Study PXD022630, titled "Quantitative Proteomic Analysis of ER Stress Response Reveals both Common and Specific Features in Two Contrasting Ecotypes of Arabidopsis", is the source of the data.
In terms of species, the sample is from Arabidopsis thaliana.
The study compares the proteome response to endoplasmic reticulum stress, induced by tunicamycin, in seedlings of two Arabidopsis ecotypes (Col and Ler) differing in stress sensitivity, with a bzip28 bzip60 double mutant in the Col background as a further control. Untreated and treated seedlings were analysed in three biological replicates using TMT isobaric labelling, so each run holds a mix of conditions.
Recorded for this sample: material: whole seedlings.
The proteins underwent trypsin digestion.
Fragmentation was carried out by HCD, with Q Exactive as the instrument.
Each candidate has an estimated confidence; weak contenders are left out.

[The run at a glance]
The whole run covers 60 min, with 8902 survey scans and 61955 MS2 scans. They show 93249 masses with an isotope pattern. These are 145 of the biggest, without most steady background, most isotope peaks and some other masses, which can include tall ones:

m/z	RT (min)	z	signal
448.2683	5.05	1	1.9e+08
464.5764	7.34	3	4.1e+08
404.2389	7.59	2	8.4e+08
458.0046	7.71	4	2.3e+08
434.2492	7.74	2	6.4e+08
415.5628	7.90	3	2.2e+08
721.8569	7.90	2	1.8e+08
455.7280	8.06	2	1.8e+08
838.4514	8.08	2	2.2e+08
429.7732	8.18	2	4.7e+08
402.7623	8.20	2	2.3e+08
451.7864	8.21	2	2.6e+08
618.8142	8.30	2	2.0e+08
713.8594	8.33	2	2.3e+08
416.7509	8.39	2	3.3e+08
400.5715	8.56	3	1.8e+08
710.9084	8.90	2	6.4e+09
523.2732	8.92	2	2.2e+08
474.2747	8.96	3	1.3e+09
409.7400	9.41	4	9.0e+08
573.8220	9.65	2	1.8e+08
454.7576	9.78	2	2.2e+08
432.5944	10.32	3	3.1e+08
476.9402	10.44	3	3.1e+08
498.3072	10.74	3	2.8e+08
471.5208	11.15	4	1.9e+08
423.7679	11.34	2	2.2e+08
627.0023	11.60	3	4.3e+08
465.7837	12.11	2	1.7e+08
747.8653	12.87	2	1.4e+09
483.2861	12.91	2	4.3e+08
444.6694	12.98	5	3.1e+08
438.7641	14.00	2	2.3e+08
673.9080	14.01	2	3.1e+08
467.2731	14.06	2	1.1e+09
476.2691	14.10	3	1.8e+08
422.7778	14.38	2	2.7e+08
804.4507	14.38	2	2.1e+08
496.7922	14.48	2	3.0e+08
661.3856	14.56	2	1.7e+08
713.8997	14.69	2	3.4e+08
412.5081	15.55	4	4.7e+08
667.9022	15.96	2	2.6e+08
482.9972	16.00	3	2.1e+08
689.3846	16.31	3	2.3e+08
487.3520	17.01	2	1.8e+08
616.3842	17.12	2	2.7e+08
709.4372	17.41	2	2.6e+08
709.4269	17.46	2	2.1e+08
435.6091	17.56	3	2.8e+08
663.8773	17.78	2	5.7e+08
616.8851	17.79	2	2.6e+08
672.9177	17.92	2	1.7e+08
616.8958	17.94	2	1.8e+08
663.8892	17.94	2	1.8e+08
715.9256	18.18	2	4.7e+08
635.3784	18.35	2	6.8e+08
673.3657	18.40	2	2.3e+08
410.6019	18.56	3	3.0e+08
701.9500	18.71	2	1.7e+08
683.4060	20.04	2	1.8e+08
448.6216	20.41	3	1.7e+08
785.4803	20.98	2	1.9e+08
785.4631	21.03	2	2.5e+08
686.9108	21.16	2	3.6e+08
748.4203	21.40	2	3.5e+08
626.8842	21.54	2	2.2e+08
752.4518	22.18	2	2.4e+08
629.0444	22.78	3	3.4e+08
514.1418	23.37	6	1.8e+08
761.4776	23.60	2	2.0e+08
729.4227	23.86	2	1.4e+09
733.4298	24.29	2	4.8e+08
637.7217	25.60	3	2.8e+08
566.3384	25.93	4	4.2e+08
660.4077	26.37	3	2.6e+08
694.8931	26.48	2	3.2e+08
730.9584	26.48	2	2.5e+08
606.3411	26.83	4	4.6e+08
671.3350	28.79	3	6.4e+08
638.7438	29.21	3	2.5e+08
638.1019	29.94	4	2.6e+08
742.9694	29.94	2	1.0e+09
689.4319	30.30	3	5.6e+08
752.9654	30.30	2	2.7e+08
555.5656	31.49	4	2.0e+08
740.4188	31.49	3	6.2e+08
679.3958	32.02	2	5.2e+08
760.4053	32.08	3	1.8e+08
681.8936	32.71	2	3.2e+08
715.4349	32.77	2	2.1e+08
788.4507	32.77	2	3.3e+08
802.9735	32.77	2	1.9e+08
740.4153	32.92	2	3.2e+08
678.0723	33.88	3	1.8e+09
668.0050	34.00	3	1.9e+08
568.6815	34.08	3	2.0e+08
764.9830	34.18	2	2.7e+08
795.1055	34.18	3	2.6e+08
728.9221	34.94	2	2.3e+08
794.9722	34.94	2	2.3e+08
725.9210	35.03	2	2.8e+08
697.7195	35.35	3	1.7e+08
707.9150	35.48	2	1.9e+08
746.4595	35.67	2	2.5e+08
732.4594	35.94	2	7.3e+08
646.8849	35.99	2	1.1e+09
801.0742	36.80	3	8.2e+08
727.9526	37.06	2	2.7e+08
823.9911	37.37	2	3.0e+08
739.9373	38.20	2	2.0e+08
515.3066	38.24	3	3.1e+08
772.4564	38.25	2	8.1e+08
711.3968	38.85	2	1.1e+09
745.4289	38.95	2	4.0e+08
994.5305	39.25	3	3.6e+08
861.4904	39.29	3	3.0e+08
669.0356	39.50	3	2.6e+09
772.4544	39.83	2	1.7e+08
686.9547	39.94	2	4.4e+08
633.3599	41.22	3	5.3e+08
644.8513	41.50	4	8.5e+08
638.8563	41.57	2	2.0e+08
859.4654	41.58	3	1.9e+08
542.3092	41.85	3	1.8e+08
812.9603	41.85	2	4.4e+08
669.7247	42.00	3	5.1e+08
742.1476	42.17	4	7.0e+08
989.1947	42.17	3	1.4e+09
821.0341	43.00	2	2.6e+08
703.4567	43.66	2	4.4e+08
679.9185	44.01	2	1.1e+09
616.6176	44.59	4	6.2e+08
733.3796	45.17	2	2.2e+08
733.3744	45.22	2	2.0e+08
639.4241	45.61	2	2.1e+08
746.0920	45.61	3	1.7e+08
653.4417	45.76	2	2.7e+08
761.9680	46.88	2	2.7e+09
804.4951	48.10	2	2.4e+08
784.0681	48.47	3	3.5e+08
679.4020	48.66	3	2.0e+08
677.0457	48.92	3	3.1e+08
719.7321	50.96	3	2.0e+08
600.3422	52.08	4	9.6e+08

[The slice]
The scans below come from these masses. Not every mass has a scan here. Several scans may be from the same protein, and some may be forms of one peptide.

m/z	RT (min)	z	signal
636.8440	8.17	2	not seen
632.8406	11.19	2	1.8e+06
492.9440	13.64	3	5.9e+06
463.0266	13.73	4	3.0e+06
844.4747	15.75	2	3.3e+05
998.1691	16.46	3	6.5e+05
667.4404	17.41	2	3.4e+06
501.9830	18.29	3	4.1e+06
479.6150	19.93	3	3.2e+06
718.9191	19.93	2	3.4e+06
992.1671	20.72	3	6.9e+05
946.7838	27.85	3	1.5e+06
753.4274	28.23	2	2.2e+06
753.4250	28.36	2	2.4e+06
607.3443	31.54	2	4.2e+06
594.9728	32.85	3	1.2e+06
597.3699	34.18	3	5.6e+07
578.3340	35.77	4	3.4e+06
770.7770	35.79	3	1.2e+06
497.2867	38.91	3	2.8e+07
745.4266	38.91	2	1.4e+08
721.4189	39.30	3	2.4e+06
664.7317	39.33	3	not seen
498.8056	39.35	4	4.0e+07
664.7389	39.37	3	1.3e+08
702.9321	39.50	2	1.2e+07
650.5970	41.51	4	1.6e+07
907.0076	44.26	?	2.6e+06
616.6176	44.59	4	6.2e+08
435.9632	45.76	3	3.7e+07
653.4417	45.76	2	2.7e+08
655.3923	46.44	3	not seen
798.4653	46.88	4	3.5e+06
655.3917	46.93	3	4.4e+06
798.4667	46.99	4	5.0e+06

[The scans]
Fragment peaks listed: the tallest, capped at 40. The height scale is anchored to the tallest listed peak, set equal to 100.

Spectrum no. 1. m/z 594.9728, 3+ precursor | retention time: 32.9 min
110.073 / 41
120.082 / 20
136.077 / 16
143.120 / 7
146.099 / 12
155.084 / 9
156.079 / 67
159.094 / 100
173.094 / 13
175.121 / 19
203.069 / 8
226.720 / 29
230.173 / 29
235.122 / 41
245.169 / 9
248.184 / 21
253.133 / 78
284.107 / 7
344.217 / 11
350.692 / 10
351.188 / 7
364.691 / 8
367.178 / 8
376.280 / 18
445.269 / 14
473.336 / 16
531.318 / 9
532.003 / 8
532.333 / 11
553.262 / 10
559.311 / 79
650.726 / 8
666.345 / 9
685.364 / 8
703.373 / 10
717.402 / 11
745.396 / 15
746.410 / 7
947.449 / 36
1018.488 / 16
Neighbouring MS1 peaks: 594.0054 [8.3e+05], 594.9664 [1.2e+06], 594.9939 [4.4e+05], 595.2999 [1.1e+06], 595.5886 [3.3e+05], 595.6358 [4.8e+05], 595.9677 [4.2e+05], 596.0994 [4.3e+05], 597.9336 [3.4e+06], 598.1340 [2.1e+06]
Fragment assignments: {"156.079": "y1 +H", "253.133": "y2 +P", "367.178": "y3 +N", "553.262": "y4 +W", "666.345": "y5 +L", "344.217": "b1 +[TMT6plex]-N", "445.269": "b2 +T", "559.311": "b3 +N", "745.396": "b4 +W", "947.449": "b6 +SD", "1018.488": "b7 +A", "235.122": "y2-H2O", "531.318": "a3", "717.402": "a4", "203.069": "int(SD)", "110.073": "imm. H", "159.094": "imm. W", "230.173": "cleaved tag", "746.410": "b4 M+1"}
Assignment: [TMT6plex]-NTNWSDAVLWNPH
Match confidence: 99%
Close rivals: none found

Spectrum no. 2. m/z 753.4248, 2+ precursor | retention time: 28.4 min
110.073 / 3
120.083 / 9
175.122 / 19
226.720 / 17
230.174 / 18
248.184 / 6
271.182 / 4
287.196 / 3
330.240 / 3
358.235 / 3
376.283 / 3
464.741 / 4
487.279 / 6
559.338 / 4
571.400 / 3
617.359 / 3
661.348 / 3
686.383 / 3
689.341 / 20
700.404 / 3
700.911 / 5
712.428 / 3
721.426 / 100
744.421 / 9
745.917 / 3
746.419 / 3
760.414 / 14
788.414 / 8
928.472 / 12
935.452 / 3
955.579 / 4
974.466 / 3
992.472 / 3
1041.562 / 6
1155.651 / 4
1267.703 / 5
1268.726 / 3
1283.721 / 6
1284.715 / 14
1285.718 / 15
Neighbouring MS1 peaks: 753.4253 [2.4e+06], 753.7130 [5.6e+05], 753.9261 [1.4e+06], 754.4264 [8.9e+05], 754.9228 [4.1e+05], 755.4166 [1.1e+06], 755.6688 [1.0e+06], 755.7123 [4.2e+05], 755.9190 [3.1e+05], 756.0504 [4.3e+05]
Fragment assignments: {"175.122": "y1 +R", "571.400": "y5", "287.196": "b1 +[TMT6plex]-G", "358.235": "b2 +A", "487.279": "b3 +E", "689.341": "b5 +SD", "788.414": "b6 +V", "935.452": "b7 +M[Oxidation]", "992.472": "b8 +G", "271.182": "y2-NH3", "955.579": "y9-CH4SO", "1155.651": "y11-CH4SO", "928.472": "b8-CH4SO", "974.466": "b8-H2O", "1041.562": "b9-CH4SO", "330.240": "a2", "661.348": "a5", "760.414": "a6", "721.426": "precursor-CH4SO++", "744.421": "precursor-H2O++", "230.174": "cleaved tag"}
Assignment: [TMT6plex]-GAESDVM[Oxidation]GLLLR
Match confidence: 99%
Close rivals: none found

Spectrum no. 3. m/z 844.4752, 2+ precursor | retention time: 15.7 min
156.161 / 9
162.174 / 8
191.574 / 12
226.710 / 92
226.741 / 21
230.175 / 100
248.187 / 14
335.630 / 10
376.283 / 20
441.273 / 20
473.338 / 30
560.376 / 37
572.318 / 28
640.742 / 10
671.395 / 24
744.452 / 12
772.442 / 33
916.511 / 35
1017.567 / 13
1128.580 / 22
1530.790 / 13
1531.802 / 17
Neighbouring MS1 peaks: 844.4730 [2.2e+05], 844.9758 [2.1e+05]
Fragment assignments: {"376.283": "y1 +K[TMT6plex]", "473.338": "y2 +P", "560.376": "y3 +S", "916.511": "y7", "1017.567": "y8 +T", "441.273": "b2 +[TMT6plex]-PN", "572.318": "b3 +M", "671.395": "b4 +V", "772.442": "b5 +T", "1128.580": "b9", "744.452": "a5", "230.175": "cleaved tag"}
Assignment: [TMT6plex]-PNMVTPGSDSPK[TMT6plex]
Match confidence: 99%
Close rivals: none found

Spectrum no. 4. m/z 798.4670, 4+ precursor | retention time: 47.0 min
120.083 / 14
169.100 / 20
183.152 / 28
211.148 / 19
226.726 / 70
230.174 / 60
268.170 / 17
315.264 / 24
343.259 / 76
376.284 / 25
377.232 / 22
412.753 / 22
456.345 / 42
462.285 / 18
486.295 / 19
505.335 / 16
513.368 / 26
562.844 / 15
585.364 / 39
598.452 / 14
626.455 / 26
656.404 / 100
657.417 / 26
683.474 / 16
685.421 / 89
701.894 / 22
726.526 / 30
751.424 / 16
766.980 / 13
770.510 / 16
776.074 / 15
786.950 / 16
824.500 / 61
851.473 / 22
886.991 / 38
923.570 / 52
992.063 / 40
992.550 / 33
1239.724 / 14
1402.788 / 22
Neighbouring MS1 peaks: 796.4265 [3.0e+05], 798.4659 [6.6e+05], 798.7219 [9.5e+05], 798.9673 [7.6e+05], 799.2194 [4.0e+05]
Fragment assignments: {"376.284": "y1 +K[TMT6plex]", "505.335": "y4++ +EFK[TMT6plex]", "562.844": "y5++ +D", "1239.724": "y6 +D", "1402.788": "y7 +Y", "701.894": "y7++", "751.424": "y8++ +V", "786.950": "y9++ +A", "851.473": "y10++ +E", "886.991": "y11++ +A", "992.063": "y13++ +PL", "486.295": "b3 +[TMT6plex]-ANA", "585.364": "b4 +V", "656.404": "b5 +A", "824.500": "b7 +PA", "923.570": "b8 +V", "169.100": "int(AP)", "183.152": "int(PL-CO)", "211.148": "int(PL)", "268.170": "int(VAP)", "120.083": "imm. F", "230.174": "cleaved tag", "657.417": "b5 M+1", "992.550": "y13++ M+1"}
Assignment: [TMT6plex]-ANAVAPAVIATPLAEAVYDDEFK[TMT6plex]K[TMT6plex]
Match confidence: 99%
Close rivals: none found

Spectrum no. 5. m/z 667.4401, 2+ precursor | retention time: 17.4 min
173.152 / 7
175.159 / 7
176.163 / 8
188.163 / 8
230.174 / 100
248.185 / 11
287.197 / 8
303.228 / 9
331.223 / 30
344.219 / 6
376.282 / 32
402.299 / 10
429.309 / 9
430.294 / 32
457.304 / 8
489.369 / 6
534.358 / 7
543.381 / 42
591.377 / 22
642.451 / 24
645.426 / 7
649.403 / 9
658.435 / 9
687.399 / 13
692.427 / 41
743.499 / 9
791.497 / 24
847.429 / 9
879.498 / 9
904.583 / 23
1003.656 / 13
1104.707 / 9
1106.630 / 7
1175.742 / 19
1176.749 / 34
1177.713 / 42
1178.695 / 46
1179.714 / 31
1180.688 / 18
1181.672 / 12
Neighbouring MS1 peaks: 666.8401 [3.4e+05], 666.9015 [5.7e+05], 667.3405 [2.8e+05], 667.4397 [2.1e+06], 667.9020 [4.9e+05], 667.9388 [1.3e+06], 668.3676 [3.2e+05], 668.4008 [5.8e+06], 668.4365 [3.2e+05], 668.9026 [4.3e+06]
Fragment assignments: {"376.282": "y1 +K[TMT6plex]", "534.358": "y3 +GT", "591.377": "y4 +G", "692.427": "y5 +T", "791.497": "y6 +V", "904.583": "y7 +L", "1003.656": "y8 +V", "331.223": "b1 +[TMT6plex]-T", "430.294": "b2 +V", "543.381": "b3 +L", "642.451": "b4 +V", "743.499": "b5 +T", "303.228": "a1", "402.299": "a2", "658.435": "precursor-H2O++", "230.174": "cleaved tag"}
Assignment: [TMT6plex]-TVLVTGGTK[TMT6plex]
Match confidence: 99%
Close rivals: none found
Another precursor seems to contribute: [TMT6plex]-GGITEC[Carbamidomethyl]LK[TMT6plex], charge 2, m/z 668.40; its peaks: b2 344.219, b3 457.304, y2 489.369, y3 649.403, b5 687.399, b6 847.429, y5 879.498

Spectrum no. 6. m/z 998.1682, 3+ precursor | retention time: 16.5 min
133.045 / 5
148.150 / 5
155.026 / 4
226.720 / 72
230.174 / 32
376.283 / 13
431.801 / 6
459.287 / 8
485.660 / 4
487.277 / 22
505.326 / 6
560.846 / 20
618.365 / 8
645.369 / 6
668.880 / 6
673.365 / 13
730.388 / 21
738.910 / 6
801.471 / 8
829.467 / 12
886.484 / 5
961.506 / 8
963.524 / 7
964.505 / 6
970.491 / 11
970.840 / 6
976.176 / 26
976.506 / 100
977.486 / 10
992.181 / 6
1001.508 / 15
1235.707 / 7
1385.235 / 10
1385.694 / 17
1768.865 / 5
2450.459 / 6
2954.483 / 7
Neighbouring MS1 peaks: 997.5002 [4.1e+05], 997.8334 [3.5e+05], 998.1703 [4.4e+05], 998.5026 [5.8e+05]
Fragment assignments: {"376.283": "y1 +K[TMT6plex]", "505.326": "y2 +E", "431.801": "y3++ +K[TMT6plex]", "560.846": "y5++ +EE", "1235.707": "y6 +D", "618.365": "y6++", "668.880": "y7++ +T", "487.277": "b3 +[TMT6plex]-GAE", "673.365": "b4 +W", "730.388": "b5 +G", "829.467": "b6 +V", "886.484": "b7 +G", "1001.508": "b8 +D", "459.287": "a3", "645.369": "a4", "801.471": "a6", "976.176": "precursor-CH4SO+++", "133.045": "imm. C(cam)", "230.174": "cleaved tag", "976.506": "precursor-CH4SO+++ M+1"}
Assignment: [TMT6plex]-GAEWGVGDC[Carbamidomethyl]STTGM[Oxidation]TDEEK[TMT6plex]EK[TMT6plex] via the M+2 peak
Match confidence: 99%
Close rivals: none found

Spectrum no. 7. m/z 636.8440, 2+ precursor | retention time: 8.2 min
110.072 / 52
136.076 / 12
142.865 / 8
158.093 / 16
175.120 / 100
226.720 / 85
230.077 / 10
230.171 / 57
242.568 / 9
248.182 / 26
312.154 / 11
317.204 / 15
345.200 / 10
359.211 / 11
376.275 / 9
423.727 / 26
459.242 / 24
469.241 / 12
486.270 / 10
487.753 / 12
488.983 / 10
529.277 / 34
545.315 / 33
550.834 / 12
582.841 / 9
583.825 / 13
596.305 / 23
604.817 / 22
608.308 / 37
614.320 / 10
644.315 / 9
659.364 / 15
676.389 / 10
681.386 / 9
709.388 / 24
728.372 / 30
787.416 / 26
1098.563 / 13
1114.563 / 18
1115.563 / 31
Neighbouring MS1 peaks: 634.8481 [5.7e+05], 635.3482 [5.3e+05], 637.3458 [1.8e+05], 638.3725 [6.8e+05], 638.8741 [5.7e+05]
Fragment assignments: {"175.120": "y1 +R", "486.270": "y4 +PVD", "614.320": "y5 +Q", "728.372": "y6 +N", "317.204": "b1 +[TMT6plex]-S", "545.315": "b3 +LD", "659.364": "b4 +N", "787.416": "b5 +Q", "1098.563": "b8 +PVD", "158.093": "y1-NH3", "469.241": "y4-NH3", "312.154": "int(PVD)", "230.171": "cleaved tag"}
Assignment: [TMT6plex]-SLDNQPVDR
Match confidence: 99%
Close rivals: none found

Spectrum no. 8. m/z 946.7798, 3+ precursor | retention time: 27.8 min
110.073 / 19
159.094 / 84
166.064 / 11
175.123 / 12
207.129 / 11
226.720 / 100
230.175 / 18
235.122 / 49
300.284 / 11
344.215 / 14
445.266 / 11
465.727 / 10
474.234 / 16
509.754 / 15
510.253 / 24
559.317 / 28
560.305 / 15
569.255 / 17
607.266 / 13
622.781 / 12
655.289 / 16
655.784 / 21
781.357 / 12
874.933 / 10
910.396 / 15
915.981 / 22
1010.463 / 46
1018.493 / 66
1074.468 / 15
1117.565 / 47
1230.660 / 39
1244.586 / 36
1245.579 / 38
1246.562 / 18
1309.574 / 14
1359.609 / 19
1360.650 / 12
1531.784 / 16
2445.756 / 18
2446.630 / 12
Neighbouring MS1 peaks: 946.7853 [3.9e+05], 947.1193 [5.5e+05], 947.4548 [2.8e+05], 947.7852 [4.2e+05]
Against scan 1, the neutral mass is about 1055.42 Da heavier. Recurring here: that scan's b1, b2, b3 and b7.
Fragment assignments: {"175.123": "y1 +R", "569.255": "y4 +AC[Carbamidomethyl]Y", "1074.468": "y8", "344.215": "b1 +[TMT6plex]-N", "445.266": "b2 +T", "559.317": "b3 +N", "1018.493": "b7", "1117.565": "b8 +V", "1230.660": "b9 +L", "1010.463": "y8-CH4SO", "110.073": "imm. H", "159.094": "imm. W", "230.175": "cleaved tag"}
Assignment: [TMT6plex]-NTNWSDAVLWNPHTQM[Oxidation]EAC[Carbamidomethyl]YR
Match confidence: 90%
Close rivals: none found

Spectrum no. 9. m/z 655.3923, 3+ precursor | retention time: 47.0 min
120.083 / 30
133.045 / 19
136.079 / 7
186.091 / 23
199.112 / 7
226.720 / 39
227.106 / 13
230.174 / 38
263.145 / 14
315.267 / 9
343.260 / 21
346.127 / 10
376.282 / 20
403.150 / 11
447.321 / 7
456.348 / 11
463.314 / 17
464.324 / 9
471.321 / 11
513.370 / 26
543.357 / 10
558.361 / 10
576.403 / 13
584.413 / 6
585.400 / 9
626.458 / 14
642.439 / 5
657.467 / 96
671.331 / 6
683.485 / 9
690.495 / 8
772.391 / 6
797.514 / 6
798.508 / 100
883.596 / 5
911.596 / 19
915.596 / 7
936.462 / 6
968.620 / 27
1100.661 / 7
Fragment assignments: {"376.282": "y1 +K[TMT6plex]", "463.314": "y2 +S", "576.403": "y3 +L", "915.596": "y6 +PEI", "343.260": "b1 +[TMT6plex]-L", "471.321": "b3 +GA", "584.413": "b4 +L", "315.267": "a1", "120.083": "imm. F", "133.045": "imm. C(cam)", "230.174": "cleaved tag", "464.324": "y2 M+1"}
Assignment: [TMT6plex]-LGALGC[Carbamidomethyl]TFPEILSK[TMT6plex]
Match confidence: 99%
Close rivals: none found

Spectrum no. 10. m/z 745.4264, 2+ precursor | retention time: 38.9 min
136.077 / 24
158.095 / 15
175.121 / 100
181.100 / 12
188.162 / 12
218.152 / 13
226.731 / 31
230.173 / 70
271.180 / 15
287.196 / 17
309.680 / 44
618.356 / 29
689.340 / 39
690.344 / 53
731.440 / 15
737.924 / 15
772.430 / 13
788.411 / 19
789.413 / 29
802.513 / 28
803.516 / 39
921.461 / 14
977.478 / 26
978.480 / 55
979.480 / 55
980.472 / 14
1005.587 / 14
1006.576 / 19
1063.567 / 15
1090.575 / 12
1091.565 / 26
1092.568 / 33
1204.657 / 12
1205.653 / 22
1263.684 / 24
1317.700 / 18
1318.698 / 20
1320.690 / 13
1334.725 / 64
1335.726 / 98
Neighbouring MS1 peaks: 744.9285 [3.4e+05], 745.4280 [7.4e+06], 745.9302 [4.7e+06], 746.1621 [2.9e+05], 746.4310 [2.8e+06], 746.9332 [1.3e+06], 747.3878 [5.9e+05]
Compared with scan 2, this peptide measures about 16.00 Da lighter. Recurring here: scan 2's b1, b5, b6 and y1.
Fragment assignments: {"175.121": "y1 +R", "287.196": "b1 +[TMT6plex]-G", "689.340": "b5", "788.411": "b6 +V", "158.095": "y1-NH3", "271.180": "y2-NH3", "230.173": "cleaved tag"}
Assignment: [TMT6plex]-GAESDVMGLLLR
Match confidence: 90%
Close rivals: none found

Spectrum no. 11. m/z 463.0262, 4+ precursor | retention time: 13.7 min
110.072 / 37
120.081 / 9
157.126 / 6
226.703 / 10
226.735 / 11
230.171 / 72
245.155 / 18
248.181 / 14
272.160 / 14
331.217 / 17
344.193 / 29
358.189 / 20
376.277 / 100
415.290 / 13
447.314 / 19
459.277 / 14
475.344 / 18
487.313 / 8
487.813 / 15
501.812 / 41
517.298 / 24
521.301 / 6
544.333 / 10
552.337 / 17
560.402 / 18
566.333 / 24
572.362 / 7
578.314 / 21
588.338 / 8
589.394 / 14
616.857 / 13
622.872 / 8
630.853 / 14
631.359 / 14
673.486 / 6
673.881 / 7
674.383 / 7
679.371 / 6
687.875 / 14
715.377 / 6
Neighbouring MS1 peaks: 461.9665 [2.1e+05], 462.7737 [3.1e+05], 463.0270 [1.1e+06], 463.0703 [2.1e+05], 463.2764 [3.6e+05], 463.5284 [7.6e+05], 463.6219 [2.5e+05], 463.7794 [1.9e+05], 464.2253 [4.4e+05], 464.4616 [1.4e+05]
Fragment assignments: {"376.277": "y1 +K[TMT6plex]", "475.344": "y2 +V", "589.394": "y3 +N", "331.217": "b1 +[TMT6plex]-T", "517.298": "b2 +W", "588.338": "b3 +A", "501.812": "b5++ +GK[TMT6plex]", "566.333": "b6++ +E", "630.853": "b7++ +E", "687.875": "b8++ +N", "572.362": "y3-NH3", "622.872": "y7-NH3++", "415.290": "int(GK[TMT6plex])", "487.313": "int(K[TMT6plex]E)", "544.333": "int(GK[TMT6plex]E)", "230.171": "cleaved tag", "631.359": "b7++ M+1"}
Assignment: [TMT6plex]-TWAGK[TMT6plex]EENVK[TMT6plex]
Match confidence: 90%
Close rivals: none found

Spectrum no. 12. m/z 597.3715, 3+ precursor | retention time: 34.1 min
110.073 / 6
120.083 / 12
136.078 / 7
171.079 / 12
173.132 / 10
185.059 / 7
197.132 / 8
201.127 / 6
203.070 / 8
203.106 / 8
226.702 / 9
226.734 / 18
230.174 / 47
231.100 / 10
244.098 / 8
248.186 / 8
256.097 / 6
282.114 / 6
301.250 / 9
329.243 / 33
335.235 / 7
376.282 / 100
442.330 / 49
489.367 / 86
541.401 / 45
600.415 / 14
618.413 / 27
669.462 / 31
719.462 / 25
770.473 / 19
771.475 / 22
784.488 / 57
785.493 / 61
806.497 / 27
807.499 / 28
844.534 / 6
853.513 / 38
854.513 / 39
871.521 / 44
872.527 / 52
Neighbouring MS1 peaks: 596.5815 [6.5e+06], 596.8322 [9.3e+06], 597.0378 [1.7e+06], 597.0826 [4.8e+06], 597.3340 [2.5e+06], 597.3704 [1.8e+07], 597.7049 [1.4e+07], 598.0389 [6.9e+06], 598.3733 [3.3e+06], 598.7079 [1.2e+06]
Fragment assignments: {"376.282": "y1 +K[TMT6plex]", "489.367": "y2 +L", "618.413": "y3 +E", "719.462": "y4 +T", "806.497": "y5 +S", "329.243": "b1 +[TMT6plex]-V", "442.330": "b2 +I", "541.401": "b3 +V", "669.462": "b5 +GA", "784.488": "b6 +D", "871.521": "b7 +S", "853.513": "b7-H2O", "301.250": "a1", "173.132": "int(SL-CO)", "185.059": "int(DS-H2O)", "201.127": "int(SL)", "203.070": "int(DS)", "203.106": "int(TE-CO)", "231.100": "int(TE)", "244.098": "int(GAD)", "230.174": "cleaved tag", "807.499": "y5 M+1", "854.513": "b7-H2O M+1"}
Assignment: [TMT6plex]-VIVGADSLSTELK[TMT6plex]
Match confidence: 99%
Close rivals: none found

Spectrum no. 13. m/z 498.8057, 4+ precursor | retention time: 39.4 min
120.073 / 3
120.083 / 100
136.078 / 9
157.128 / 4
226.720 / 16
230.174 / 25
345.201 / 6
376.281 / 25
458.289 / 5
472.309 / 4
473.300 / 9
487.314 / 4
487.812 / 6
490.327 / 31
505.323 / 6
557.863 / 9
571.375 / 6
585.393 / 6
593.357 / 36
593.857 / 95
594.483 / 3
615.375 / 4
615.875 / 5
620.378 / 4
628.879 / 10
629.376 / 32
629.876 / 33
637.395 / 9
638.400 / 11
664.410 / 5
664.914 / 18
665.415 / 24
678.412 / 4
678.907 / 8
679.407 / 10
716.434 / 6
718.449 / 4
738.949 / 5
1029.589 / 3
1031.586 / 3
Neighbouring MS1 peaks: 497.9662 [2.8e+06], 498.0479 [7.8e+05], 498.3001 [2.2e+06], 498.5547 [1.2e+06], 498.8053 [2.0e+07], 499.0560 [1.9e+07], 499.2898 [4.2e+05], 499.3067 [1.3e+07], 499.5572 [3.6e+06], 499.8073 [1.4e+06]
Fragment assignments: {"376.281": "y1 +K[TMT6plex]", "490.327": "y2 +N", "637.395": "y3 +F", "345.201": "b1 +[TMT6plex]-D", "458.289": "b2 +L", "571.375": "b3 +L", "718.449": "b4 +F", "487.314": "b6++ +VR", "593.357": "b8++ +PD", "628.879": "b9++ +A", "678.412": "b10++ +V", "473.300": "y2-NH3", "620.378": "y3-NH3", "629.376": "y9-NH3++", "120.083": "imm. F", "230.174": "cleaved tag", "629.876": "y9-NH3++ M+1"}
Assignment: [TMT6plex]-DLLFVRPDAVFNK[TMT6plex]
Match confidence: 99%
Close rivals: none found

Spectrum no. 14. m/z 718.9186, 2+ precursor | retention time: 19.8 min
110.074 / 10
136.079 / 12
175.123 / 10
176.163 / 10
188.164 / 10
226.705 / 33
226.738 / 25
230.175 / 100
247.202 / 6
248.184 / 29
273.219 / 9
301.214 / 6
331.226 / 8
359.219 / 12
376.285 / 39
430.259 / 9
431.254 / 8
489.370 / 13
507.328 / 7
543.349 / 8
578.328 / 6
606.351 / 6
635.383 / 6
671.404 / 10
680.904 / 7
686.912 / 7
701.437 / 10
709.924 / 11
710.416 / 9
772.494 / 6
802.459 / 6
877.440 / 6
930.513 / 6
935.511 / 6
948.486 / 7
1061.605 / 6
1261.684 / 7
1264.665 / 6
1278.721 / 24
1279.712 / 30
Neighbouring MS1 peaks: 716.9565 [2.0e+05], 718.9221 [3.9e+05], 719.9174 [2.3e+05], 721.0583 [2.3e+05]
Fragment assignments: {"376.285": "y1 +K[TMT6plex]", "507.328": "y2 +M", "635.383": "y3 +Q", "359.219": "b1 +[TMT6plex]-E", "430.259": "b2 +A", "543.349": "b3 +I", "671.404": "b4 +Q", "802.459": "b5 +M", "930.513": "b6 +Q", "1061.605": "y7-NH3", "331.226": "a1", "709.924": "precursor-H2O++", "710.416": "precursor-NH3++", "230.175": "cleaved tag"}
Assignment: [TMT6plex]-EAIQMQMK[TMT6plex]
Match confidence: 99%
Close rivals: none found

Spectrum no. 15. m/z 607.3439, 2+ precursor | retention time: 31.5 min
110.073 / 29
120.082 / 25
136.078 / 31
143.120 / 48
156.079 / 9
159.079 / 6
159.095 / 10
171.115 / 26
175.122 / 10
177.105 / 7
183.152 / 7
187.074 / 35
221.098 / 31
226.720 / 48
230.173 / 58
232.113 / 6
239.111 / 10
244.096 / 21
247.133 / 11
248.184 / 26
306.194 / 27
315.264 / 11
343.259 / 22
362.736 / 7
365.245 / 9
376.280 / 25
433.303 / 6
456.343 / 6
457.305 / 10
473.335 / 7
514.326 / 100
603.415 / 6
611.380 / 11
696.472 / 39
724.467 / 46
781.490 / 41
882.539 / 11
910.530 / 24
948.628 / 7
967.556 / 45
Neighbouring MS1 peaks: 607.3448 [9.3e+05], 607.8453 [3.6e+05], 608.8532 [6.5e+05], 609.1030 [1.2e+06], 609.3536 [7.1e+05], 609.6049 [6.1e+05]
Fragment assignments: {"247.133": "y2 +LD", "343.259": "b1 +[TMT6plex]-I", "457.305": "b3 +GG", "514.326": "b4 +G", "611.380": "b5 +P", "724.467": "b6 +L", "781.490": "b7 +G", "910.530": "b8 +E", "967.556": "b9 +G", "315.264": "a1", "696.472": "a6", "882.539": "a8", "244.096": "int(GEG)", "230.173": "cleaved tag"}
Assignment: [TMT6plex]-IGGGPLGEGLD
Match confidence: 99%
Close rivals: none found

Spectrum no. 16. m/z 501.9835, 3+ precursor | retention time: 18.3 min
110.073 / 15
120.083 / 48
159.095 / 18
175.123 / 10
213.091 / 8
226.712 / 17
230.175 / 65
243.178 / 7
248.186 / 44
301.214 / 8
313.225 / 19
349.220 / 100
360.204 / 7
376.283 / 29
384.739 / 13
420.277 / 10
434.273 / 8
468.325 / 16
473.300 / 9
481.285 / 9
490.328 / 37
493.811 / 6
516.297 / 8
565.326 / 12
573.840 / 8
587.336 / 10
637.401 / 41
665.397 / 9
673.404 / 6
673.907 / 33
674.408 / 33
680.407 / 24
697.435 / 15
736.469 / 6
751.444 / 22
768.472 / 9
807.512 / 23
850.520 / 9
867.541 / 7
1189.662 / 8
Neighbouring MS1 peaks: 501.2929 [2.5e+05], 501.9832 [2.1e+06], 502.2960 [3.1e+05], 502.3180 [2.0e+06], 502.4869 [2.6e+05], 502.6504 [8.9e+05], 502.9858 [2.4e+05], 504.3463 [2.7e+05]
Against scan 13, the neutral mass is about 488.27 Da lighter. Shared peaks include scan 13's y1, y2 and y3. Moved by the same mass, divided by the ion's charge: that scan's b6++ to 243.178 (b2++ here), b8++ to 349.220 (b4++ here), b9++ to 384.739 (b5++ here), b10++ to 434.273 (b6++ here).
Fragment assignments: {"376.283": "y1 +K[TMT6plex]", "490.328": "y2 +N", "637.401": "y3 +F", "736.469": "y4 +V", "807.512": "y5 +A", "243.178": "b2++ +[TMT6plex]-VR", "697.435": "b4 +PD", "349.220": "b4++", "768.472": "b5 +A", "384.739": "b5++", "867.541": "b6 +V", "434.273": "b6++", "473.300": "y2-NH3", "468.325": "b2-NH3", "680.407": "b4-NH3", "751.444": "b5-NH3", "850.520": "b6-NH3", "213.091": "int(PD)", "120.083": "imm. F", "230.175": "cleaved tag"}
Assignment: [TMT6plex]-VRPDAVFNK[TMT6plex]
Match confidence: 99%
Close rivals: none found

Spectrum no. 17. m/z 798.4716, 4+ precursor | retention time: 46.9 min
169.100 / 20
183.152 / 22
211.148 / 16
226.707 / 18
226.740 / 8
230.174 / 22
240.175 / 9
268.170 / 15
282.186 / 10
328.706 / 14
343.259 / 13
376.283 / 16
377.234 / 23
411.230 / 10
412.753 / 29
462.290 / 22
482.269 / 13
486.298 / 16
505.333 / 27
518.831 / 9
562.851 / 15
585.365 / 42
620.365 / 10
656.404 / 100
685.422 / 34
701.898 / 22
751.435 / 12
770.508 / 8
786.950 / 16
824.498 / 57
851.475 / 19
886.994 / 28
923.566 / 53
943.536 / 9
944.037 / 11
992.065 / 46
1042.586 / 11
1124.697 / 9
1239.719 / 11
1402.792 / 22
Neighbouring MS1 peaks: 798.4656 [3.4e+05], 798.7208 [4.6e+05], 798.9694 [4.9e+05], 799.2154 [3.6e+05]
The same precursor as scan 4 and at about the same time. The peaks in common include scan 4's y6, y7, y7++, y8++, y9++, y10++, y11++ and y13++.
Fragment assignments: {"376.283": "y1 +K[TMT6plex]", "505.333": "y4++ +EFK[TMT6plex]", "1124.697": "y5 +D", "562.851": "y5++", "1239.719": "y6 +D", "620.365": "y6++", "1402.792": "y7 +Y", "701.898": "y7++", "751.435": "y8++ +V", "786.950": "y9++ +A", "851.475": "y10++ +E", "886.994": "y11++ +A", "943.536": "y12++ +L", "992.065": "y13++ +P", "1042.586": "y14++ +T", "486.298": "b3 +[TMT6plex]-ANA", "585.365": "b4 +V", "656.404": "b5 +A", "824.498": "b7 +PA", "923.566": "b8 +V", "169.100": "int(AP)", "183.152": "int(PL-CO)", "211.148": "int(PL)", "268.170": "int(VAP)", "282.186": "int(PLA)", "411.230": "int(PLAE)", "482.269": "int(PLAEA)", "230.174": "cleaved tag", "944.037": "y12++ M+1"}
Assignment: [TMT6plex]-ANAVAPAVIATPLAEAVYDDEFK[TMT6plex]K[TMT6plex]
Match confidence: 99%
Close rivals: none found

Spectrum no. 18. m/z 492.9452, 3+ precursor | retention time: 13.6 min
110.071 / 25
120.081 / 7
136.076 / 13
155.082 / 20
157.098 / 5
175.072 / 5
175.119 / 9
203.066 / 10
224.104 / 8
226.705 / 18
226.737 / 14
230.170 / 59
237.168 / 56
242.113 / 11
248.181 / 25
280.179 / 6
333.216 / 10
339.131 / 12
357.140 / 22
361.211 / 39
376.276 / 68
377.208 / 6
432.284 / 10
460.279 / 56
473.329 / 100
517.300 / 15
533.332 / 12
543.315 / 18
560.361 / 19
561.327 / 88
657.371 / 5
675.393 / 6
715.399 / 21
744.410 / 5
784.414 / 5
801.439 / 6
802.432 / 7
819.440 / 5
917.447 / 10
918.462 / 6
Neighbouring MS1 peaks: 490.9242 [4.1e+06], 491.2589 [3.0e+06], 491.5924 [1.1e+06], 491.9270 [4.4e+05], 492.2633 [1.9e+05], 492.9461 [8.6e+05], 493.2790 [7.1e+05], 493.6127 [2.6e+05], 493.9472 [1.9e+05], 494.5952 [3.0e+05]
Relative to scan 3, the neutral mass is about 211.12 Da lighter. Recurring here: that scan's y1 and y2. Shifted by that mass: scan 3's b4 to 460.279 (b2 here), b5 to 561.327 (b3 here).
Fragment assignments: {"376.276": "y1 +K[TMT6plex]", "473.329": "y2 +P", "237.168": "y2++", "560.361": "y3 +S", "675.393": "y4 +D", "819.440": "y6 +GS", "361.211": "b1 +[TMT6plex]-M", "460.279": "b2 +V", "561.327": "b3 +T", "715.399": "b5 +PG", "802.432": "b6 +S", "657.371": "y4-H2O", "744.410": "y5-H2O", "801.439": "y6-H2O", "543.315": "b3-H2O", "333.216": "a1", "432.284": "a2", "533.332": "a3", "155.082": "int(PG)", "175.072": "int(SD-CO)", "203.066": "int(SD)", "224.104": "int(PGS-H2O)", "242.113": "int(PGS)", "357.140": "int(PGSD)", "230.170": "cleaved tag"}
Assignment: [TMT6plex]-MVTPGSDSPK[TMT6plex]
Match confidence: 90%
Close rivals: none found

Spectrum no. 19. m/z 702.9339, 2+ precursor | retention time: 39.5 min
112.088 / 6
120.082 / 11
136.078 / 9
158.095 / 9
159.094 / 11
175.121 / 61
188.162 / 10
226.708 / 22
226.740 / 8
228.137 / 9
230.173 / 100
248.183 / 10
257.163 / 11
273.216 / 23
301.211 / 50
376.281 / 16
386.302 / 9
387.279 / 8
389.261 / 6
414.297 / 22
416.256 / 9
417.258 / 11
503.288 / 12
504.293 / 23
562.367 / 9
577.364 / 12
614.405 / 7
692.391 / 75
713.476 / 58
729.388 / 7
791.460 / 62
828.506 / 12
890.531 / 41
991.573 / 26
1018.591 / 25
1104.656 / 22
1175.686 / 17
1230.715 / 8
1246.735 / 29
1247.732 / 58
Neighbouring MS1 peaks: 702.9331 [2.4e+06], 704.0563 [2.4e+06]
Fragment assignments: {"175.121": "y1 +R", "387.279": "y3 +LV", "614.405": "y5 +VQ", "713.476": "y6 +V", "828.506": "y7 +D", "991.573": "y8 +Y", "1104.656": "y9 +I", "301.211": "b1 +[TMT6plex]-A", "414.297": "b2 +I", "577.364": "b3 +Y", "692.391": "b4 +D", "791.460": "b5 +V", "890.531": "b6 +V", "1018.591": "b7 +Q", "158.095": "y1-NH3", "257.163": "y2-NH3", "273.216": "a1", "386.302": "a2", "228.137": "int(VQ)", "112.088": "imm. R-NH3", "136.078": "imm. Y", "230.173": "cleaved tag"}
Assignment: [TMT6plex]-AIYDVVQLVR
Match confidence: 99%
Close rivals: none found

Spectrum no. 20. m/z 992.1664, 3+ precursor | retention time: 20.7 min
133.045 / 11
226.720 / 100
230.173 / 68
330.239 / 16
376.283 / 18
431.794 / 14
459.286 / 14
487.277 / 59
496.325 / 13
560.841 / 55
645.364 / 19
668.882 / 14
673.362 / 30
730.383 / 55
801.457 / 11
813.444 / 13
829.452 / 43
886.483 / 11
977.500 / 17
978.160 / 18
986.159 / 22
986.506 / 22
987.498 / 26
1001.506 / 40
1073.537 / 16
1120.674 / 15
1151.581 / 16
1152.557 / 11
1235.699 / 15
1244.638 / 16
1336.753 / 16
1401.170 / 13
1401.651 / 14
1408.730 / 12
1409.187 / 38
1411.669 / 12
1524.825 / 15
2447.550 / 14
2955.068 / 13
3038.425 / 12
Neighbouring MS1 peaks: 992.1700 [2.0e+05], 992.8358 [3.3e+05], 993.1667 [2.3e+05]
Fragment assignments: {"376.283": "y1 +K[TMT6plex]", "431.794": "y3++ +K[TMT6plex]E", "496.325": "y4++ +E", "1120.674": "y5 +E", "560.841": "y5++", "1235.699": "y6 +D", "1336.753": "y7 +T", "668.882": "y7++", "1524.825": "y9 +GM", "813.444": "y10++ +T", "987.498": "y13++ +C[Carbamidomethyl]ST", "1073.537": "y15++ +GD", "1151.581": "y17++ +GV", "1244.638": "y18++ +W", "487.277": "b3 +[TMT6plex]-GAE", "673.362": "b4 +W", "730.383": "b5 +G", "829.452": "b6 +V", "886.483": "b7 +G", "1001.506": "b8 +D", "330.239": "a2", "459.286": "a3", "645.364": "a4", "801.457": "a6", "986.159": "precursor-H2O+++", "986.506": "precursor-NH3+++", "133.045": "imm. C(cam)", "230.173": "cleaved tag"}
Assignment: [TMT6plex]-GAEWGVGDC[Carbamidomethyl]STTGMTDEEK[TMT6plex]EK[TMT6plex]
Match confidence: 99%
Close rivals: none found

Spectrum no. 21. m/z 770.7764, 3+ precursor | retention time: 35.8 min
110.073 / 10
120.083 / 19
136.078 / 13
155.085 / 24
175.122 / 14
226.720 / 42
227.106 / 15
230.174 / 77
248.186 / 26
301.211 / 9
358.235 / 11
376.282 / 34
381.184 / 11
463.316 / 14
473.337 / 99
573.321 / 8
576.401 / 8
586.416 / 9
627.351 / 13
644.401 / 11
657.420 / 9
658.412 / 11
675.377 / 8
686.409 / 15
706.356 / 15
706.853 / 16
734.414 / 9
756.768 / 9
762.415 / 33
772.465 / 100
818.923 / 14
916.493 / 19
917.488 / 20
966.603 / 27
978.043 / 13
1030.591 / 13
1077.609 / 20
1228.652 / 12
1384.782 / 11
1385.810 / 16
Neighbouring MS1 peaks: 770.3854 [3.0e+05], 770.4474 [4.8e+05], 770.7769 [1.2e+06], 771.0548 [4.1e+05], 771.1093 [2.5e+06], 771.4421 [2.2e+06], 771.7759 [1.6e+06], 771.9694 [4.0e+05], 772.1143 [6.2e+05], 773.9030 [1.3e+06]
Fragment assignments: {"376.282": "y1 +K[TMT6plex]", "473.337": "y2 +P", "586.416": "y3 +L", "358.235": "y4++ +E", "966.603": "y7 +PGP", "675.377": "b5", "762.415": "b6 +S", "916.493": "b8 +PG", "734.414": "a6", "381.184": "int(PGPE)", "230.174": "cleaved tag", "917.488": "b8 M+1"}
Assignment: [TMT6plex]-GLMSGSPGIESVPGPELPK[TMT6plex]
Match confidence: 90%
Close rivals: none found

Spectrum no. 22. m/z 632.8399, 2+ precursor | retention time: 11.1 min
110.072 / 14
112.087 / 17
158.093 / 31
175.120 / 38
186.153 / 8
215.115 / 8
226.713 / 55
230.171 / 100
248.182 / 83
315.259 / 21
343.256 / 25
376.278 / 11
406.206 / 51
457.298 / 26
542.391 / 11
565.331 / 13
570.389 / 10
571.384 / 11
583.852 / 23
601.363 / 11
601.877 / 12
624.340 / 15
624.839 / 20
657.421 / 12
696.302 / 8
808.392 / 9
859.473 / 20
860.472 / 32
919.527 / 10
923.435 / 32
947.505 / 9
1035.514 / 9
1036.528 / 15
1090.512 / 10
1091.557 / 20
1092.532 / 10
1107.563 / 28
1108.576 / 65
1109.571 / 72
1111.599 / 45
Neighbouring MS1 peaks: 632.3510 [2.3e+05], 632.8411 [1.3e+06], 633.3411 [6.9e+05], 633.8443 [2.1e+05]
Fragment assignments: {"175.120": "y1 +R", "406.206": "y4 +SSG", "808.392": "y8", "343.256": "b1 +[TMT6plex]-L", "457.298": "b2 +N", "570.389": "b3 +I", "657.421": "b4 +S", "859.473": "b6 +SD", "158.093": "y1-NH3", "215.115": "y2-NH3", "315.259": "a1", "542.391": "a3", "624.340": "precursor-NH3++", "112.087": "imm. R-NH3", "230.171": "cleaved tag", "624.839": "precursor-NH3++ M+1"}
Assignment: [TMT6plex]-LNISSDSSGR
Match confidence: 90%
Close rivals: none found

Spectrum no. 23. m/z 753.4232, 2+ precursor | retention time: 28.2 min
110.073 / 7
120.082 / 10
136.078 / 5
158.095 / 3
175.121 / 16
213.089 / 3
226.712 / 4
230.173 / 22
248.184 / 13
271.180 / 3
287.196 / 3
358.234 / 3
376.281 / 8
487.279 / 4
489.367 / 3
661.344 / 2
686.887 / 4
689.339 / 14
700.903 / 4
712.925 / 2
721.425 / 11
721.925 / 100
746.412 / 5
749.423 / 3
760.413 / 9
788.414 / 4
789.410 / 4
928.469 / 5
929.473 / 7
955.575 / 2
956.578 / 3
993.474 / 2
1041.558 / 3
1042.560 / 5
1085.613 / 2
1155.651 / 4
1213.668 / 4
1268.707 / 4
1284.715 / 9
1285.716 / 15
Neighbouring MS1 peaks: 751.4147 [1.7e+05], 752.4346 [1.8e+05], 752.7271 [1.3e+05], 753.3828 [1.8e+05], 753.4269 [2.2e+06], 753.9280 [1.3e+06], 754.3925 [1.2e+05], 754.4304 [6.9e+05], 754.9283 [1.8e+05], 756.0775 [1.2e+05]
Same precursor as scan 2 and at about the same time. Recurring here: scan 2's b1, b2, b3, b5, b6 and y1.
Fragment assignments: {"175.121": "y1 +R", "287.196": "b1 +[TMT6plex]-G", "358.234": "b2 +A", "487.279": "b3 +E", "689.339": "b5 +SD", "788.414": "b6 +V", "158.095": "y1-NH3", "271.180": "y2-NH3", "955.575": "y9-CH4SO", "1155.651": "y11-CH4SO", "928.469": "b8-CH4SO", "1041.558": "b9-CH4SO", "661.344": "a5", "760.413": "a6", "721.425": "precursor-CH4SO++", "230.173": "cleaved tag"}
Assignment: [TMT6plex]-GAESDVM[Oxidation]GLLLR
Match confidence: 90%
Close rivals: none found

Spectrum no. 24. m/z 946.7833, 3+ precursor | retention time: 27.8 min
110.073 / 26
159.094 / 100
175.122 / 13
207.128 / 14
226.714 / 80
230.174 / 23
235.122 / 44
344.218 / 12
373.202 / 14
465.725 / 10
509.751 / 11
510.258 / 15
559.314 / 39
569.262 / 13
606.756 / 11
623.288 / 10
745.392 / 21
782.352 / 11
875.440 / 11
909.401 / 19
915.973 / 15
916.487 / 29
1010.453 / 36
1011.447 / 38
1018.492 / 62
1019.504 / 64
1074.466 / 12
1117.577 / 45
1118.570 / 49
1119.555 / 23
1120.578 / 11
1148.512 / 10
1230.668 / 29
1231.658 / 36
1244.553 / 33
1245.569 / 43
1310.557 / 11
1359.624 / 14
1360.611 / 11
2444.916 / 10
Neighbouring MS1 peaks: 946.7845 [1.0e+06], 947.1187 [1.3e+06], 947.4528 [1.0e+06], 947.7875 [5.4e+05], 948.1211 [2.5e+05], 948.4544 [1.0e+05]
Same precursor as scan 8 and at about the same time. The peaks in common include that scan's b1, b3, b7, b8, b9, y1, y4 and y8.
Fragment assignments: {"175.122": "y1 +R", "569.262": "y4 +AC[Carbamidomethyl]Y", "1074.466": "y8", "344.218": "b1 +[TMT6plex]-N", "559.314": "b3 +TN", "745.392": "b4 +W", "1018.492": "b7 +SDA", "1117.577": "b8 +V", "1230.668": "b9 +L", "909.401": "y7-CH4SO", "1010.453": "y8-CH4SO", "1244.553": "y10-CH4SO", "110.073": "imm. H", "159.094": "imm. W", "230.174": "cleaved tag", "1011.447": "y8-CH4SO M+1", "1019.504": "b7 M+1", "1118.570": "b8 M+1", "1119.555": "b8 M+2", "1231.658": "b9 M+1", "1245.569": "y10-CH4SO M+1"}
Assignment: [TMT6plex]-NTNWSDAVLWNPHTQM[Oxidation]EAC[Carbamidomethyl]YR
Match confidence: 90%
Close rivals: none found

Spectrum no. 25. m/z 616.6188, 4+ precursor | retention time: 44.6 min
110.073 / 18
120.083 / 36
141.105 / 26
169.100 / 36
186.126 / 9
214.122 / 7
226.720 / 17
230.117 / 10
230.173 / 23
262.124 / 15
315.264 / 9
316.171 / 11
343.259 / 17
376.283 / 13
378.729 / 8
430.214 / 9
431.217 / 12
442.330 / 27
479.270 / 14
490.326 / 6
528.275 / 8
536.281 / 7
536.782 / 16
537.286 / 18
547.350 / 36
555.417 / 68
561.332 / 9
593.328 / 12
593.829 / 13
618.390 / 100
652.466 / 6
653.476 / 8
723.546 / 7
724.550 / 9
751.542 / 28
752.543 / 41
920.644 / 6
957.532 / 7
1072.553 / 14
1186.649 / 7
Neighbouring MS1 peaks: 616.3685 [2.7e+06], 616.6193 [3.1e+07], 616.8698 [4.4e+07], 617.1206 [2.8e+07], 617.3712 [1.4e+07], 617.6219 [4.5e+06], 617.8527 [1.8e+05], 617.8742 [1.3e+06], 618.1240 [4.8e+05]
Fragment assignments: none made
Assignment: no confident match

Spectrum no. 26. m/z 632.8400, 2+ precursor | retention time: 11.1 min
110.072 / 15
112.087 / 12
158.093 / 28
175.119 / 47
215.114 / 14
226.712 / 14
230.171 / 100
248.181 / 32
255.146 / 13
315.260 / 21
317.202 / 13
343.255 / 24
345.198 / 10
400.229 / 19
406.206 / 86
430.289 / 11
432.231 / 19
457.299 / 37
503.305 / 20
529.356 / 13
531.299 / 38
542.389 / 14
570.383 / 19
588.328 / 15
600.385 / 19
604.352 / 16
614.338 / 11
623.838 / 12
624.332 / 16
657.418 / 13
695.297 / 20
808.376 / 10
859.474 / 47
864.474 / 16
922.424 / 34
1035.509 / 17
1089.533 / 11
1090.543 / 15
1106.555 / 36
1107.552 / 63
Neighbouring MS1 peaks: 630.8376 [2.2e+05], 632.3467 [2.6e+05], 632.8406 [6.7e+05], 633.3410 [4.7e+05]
The same precursor as scan 22 and at about the same time. Shared peaks include that scan's b1, b2, b3, b4, b6, y1, y4 and y8.
Fragment assignments: {"175.119": "y1 +R", "406.206": "y4 +SSG", "695.297": "y7 +SSD", "808.376": "y8 +I", "922.424": "y9 +N", "343.255": "b1 +[TMT6plex]-L", "457.299": "b2 +N", "570.383": "b3 +I", "657.418": "b4 +S", "859.474": "b6 +SD", "158.093": "y1-NH3", "215.114": "y2-NH3", "315.260": "a1", "542.389": "a3", "623.838": "precursor-H2O++", "624.332": "precursor-NH3++", "112.087": "imm. R-NH3", "230.171": "cleaved tag"}
Assignment: [TMT6plex]-LNISSDSSGR
Match confidence: 90%
Close rivals: none found

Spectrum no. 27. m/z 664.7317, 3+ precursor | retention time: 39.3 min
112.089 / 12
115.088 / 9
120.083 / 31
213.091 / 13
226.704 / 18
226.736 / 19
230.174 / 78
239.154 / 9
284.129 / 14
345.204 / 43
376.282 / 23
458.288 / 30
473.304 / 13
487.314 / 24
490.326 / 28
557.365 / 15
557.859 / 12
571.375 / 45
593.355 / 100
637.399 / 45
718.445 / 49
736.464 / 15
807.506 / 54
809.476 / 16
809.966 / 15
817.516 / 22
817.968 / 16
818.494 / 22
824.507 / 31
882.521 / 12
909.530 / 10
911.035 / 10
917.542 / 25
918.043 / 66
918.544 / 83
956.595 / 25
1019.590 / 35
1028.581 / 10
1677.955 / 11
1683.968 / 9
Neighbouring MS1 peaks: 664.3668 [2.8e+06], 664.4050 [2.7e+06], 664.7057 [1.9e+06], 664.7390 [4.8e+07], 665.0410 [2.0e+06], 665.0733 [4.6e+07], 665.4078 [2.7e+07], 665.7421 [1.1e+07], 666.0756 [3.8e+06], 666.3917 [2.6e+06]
The same neutral mass as scan 13, in a different charge state and at about the same time. Recurring here: that scan's b2, b3, b4, b6++, b8++, y1, y2 and y3.
Fragment assignments: {"376.282": "y1 +K[TMT6plex]", "490.326": "y2 +N", "637.399": "y3 +F", "736.464": "y4 +V", "807.506": "y5 +A", "1019.590": "y7 +PD", "824.507": "y12++", "345.204": "b1 +[TMT6plex]-D", "458.288": "b2 +L", "571.375": "b3 +L", "718.445": "b4 +F", "817.516": "b5 +V", "487.314": "b6++ +R", "593.355": "b8++ +PD", "473.304": "y2-NH3", "956.595": "b6-NH3", "213.091": "int(PD)", "284.129": "int(PDA)", "112.089": "imm. R-NH3", "120.083": "imm. F", "230.174": "cleaved tag"}
Assignment: [TMT6plex]-DLLFVRPDAVFNK[TMT6plex]
Match confidence: 99%
Close rivals: none found

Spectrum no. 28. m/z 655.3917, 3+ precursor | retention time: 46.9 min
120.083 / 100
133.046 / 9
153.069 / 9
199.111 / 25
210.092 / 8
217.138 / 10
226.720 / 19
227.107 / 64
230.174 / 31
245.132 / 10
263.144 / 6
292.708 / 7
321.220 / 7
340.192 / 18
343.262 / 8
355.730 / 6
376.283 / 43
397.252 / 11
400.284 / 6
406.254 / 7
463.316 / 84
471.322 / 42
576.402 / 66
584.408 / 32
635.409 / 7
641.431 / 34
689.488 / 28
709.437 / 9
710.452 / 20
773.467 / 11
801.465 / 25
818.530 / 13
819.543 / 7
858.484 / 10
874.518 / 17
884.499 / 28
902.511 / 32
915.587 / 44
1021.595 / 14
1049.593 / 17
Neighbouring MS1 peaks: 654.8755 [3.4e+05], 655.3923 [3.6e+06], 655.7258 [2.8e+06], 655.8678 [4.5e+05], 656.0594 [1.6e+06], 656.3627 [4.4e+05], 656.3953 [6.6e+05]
Same precursor as scan 9 and at about the same time. Recurring here: that scan's b1, b3, b4, y1, y2, y3 and y6.
Fragment assignments: {"376.283": "y1 +K[TMT6plex]", "463.316": "y2 +S", "576.402": "y3 +L", "689.488": "y4 +I", "818.530": "y5 +E", "915.587": "y6 +P", "343.262": "b1 +[TMT6plex]-L", "400.284": "b2 +G", "471.322": "b3 +A", "584.408": "b4 +L", "641.431": "b5 +G", "801.465": "b6 +C[Carbamidomethyl]", "902.511": "b7 +T", "1049.593": "b8 +F", "884.499": "b7-H2O", "773.467": "a6", "874.518": "a7", "1021.595": "a8", "199.111": "int(PE-CO)", "217.138": "int(FP-CO)", "227.107": "int(PE)", "245.132": "int(FP)", "340.192": "int(PEI)", "120.083": "imm. F", "133.046": "imm. C(cam)", "230.174": "cleaved tag", "819.543": "y5 M+1"}
Assignment: [TMT6plex]-LGALGC[Carbamidomethyl]TFPEILSK[TMT6plex]
Match confidence: 99%
Close rivals: none found

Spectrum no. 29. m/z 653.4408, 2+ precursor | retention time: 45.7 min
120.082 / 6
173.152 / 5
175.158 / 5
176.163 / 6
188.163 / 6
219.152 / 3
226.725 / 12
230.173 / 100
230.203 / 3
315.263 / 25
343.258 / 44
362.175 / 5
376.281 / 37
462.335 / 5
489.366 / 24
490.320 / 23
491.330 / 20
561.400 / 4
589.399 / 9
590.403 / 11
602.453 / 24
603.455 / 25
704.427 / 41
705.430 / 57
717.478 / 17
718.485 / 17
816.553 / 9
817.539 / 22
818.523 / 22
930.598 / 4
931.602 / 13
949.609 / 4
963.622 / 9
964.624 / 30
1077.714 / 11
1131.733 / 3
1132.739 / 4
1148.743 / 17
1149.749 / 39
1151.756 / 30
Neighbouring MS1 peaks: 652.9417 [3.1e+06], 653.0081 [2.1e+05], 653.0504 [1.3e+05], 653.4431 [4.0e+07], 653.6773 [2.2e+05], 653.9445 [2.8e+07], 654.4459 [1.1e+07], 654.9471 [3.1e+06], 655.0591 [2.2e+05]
Fragment assignments: {"376.281": "y1 +K[TMT6plex]", "489.366": "y2 +L", "602.453": "y3 +I", "717.478": "y4 +D", "816.553": "y5 +V", "963.622": "y6 +F", "343.258": "b1 +[TMT6plex]-L", "589.399": "b3 +FV", "704.427": "b4 +D", "930.598": "b6 +IL", "315.263": "a1", "462.335": "a2", "561.400": "a3", "362.175": "int(FVD)", "120.082": "imm. F", "230.173": "cleaved tag"}
Assignment: [TMT6plex]-LFVDILK[TMT6plex]
Match confidence: 99%
Close rivals: none found

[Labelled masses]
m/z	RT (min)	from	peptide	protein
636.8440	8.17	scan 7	[TMT6plex]-SLDNQPVDR	PCN
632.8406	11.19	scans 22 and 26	[TMT6plex]-LNISSDSSGR	PCN
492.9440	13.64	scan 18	[TMT6plex]-MVTPGSDSPK[TMT6plex]	FBA8 (or a close relative)
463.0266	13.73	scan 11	[TMT6plex]-TWAGK[TMT6plex]EENVK[TMT6plex]	FBA8
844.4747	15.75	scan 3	[TMT6plex]-PNMVTPGSDSPK[TMT6plex]	FBA8 (or a close relative)
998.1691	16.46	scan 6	[TMT6plex]-GAEWGVGDC[Carbamidomethyl]STTGM[Oxidation]TDEEK[TMT6plex]EK[TMT6plex] via the M+2 peak	Uncharacterized protein (A0A654ET57)
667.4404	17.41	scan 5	[TMT6plex]-TVLVTGGTK[TMT6plex]	At1g07440
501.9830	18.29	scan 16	[TMT6plex]-VRPDAVFNK[TMT6plex]	glucose-6-phosphate 1-epimerase (A0A178UFI0)
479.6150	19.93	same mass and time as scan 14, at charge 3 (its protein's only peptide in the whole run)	[TMT6plex]-EAIQMQMK[TMT6plex]	PSA3 (rests on one peptide)
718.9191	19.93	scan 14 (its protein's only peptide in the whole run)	[TMT6plex]-EAIQMQMK[TMT6plex]	PSA3 (rests on one peptide)
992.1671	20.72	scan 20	[TMT6plex]-GAEWGVGDC[Carbamidomethyl]STTGMTDEEK[TMT6plex]EK[TMT6plex]	Uncharacterized protein (A0A654ET57)
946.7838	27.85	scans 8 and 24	[TMT6plex]-NTNWSDAVLWNPHTQM[Oxidation]EAC[Carbamidomethyl]YR	glucose-6-phosphate 1-epimerase (A0A178UFI0)
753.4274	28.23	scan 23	[TMT6plex]-GAESDVM[Oxidation]GLLLR	CLPP4
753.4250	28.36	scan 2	[TMT6plex]-GAESDVM[Oxidation]GLLLR	CLPP4
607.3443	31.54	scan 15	[TMT6plex]-IGGGPLGEGLD	LHCB2.4 (or a close relative)
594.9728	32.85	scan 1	[TMT6plex]-NTNWSDAVLWNPH	glucose-6-phosphate 1-epimerase (A0A178UFI0)
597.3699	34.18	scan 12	[TMT6plex]-VIVGADSLSTELK[TMT6plex]	glucose-6-phosphate 1-epimerase (A0A178UFI0)
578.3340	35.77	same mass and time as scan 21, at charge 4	[TMT6plex]-GLMSGSPGIESVPGPELPK[TMT6plex]	Uncharacterized protein (A0A654ET57)
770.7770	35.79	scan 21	[TMT6plex]-GLMSGSPGIESVPGPELPK[TMT6plex]	Uncharacterized protein (A0A654ET57)
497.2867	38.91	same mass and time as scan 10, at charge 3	[TMT6plex]-GAESDVMGLLLR	CLPP4
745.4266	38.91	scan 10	[TMT6plex]-GAESDVMGLLLR	CLPP4
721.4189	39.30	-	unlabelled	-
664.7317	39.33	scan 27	[TMT6plex]-DLLFVRPDAVFNK[TMT6plex]	glucose-6-phosphate 1-epimerase (A0A178UFI0)
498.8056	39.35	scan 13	[TMT6plex]-DLLFVRPDAVFNK[TMT6plex]	glucose-6-phosphate 1-epimerase (A0A178UFI0)
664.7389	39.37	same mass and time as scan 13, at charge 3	[TMT6plex]-DLLFVRPDAVFNK[TMT6plex]	glucose-6-phosphate 1-epimerase (A0A178UFI0)
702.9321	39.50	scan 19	[TMT6plex]-AIYDVVQLVR	CLPP4
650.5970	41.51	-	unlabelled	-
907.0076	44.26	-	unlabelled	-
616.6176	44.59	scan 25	unlabelled	-
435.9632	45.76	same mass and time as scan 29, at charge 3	[TMT6plex]-LFVDILK[TMT6plex]	FBA8
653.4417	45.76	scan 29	[TMT6plex]-LFVDILK[TMT6plex]	FBA8
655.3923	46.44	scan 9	[TMT6plex]-LGALGC[Carbamidomethyl]TFPEILSK[TMT6plex]	LHCB2.4 (or a close relative)
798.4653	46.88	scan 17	[TMT6plex]-ANAVAPAVIATPLAEAVYDDEFK[TMT6plex]K[TMT6plex]	At1g07440
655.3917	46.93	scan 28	[TMT6plex]-LGALGC[Carbamidomethyl]TFPEILSK[TMT6plex]	LHCB2.4 (or a close relative)
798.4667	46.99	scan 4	[TMT6plex]-ANAVAPAVIATPLAEAVYDDEFK[TMT6plex]K[TMT6plex]	At1g07440

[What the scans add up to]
- Scans 1, 8, 12, 13, 16, 24 and 27: 5 peptides of glucose-6-phosphate 1-epimerase (AXX17_At5g66480, A0A178UFI0). These scans cover residues 77-89, 158-170 and 257-277 of its 307 residues.
- Scans 2, 10, 19 and 23: 2 peptides of ATP-dependent Clp protease proteolytic subunit 4, chloroplastic (CLPP4, Q94B60). These scans cover residues 75-86 and 136-145 of its 292 residues.
- Scans 3, 11, 18 and 29: 4 peptides of Fructose-bisphosphate aldolase 8, cytosolic (FBA8, Q9LF98). These scans cover residues 88-94, 226-237 and 307-316 of its 358 residues. 2 of the peptides could also come from a close relative.
- Scans 4, 5 and 17: 2 peptides of Tropinone reductase homolog At1g07440 (At1g07440, P0DKI3). These scans cover residues 16-24 and 189-212 of its 266 residues.
- Scans 6, 20 and 21: 2 peptides of Uncharacterized protein (At2g03420, A0A654ET57). These scans cover residues 66-84 and 138-158 of its 170 residues.
- Scans 7, 22 and 26: 2 peptides of WD repeat-containing protein PCN (PCN, Q8RXU6). These scans cover residues 460-469 and 802-810 of its 815 residues.
- Scans 9, 15 and 28: 2 peptides of Chlorophyll a-b binding protein 2.4, chloroplastic (LHCB2.4, Q9XF87). These scans cover residues 108-121 and 177-187 of its 266 residues. Each could also come from a close relative.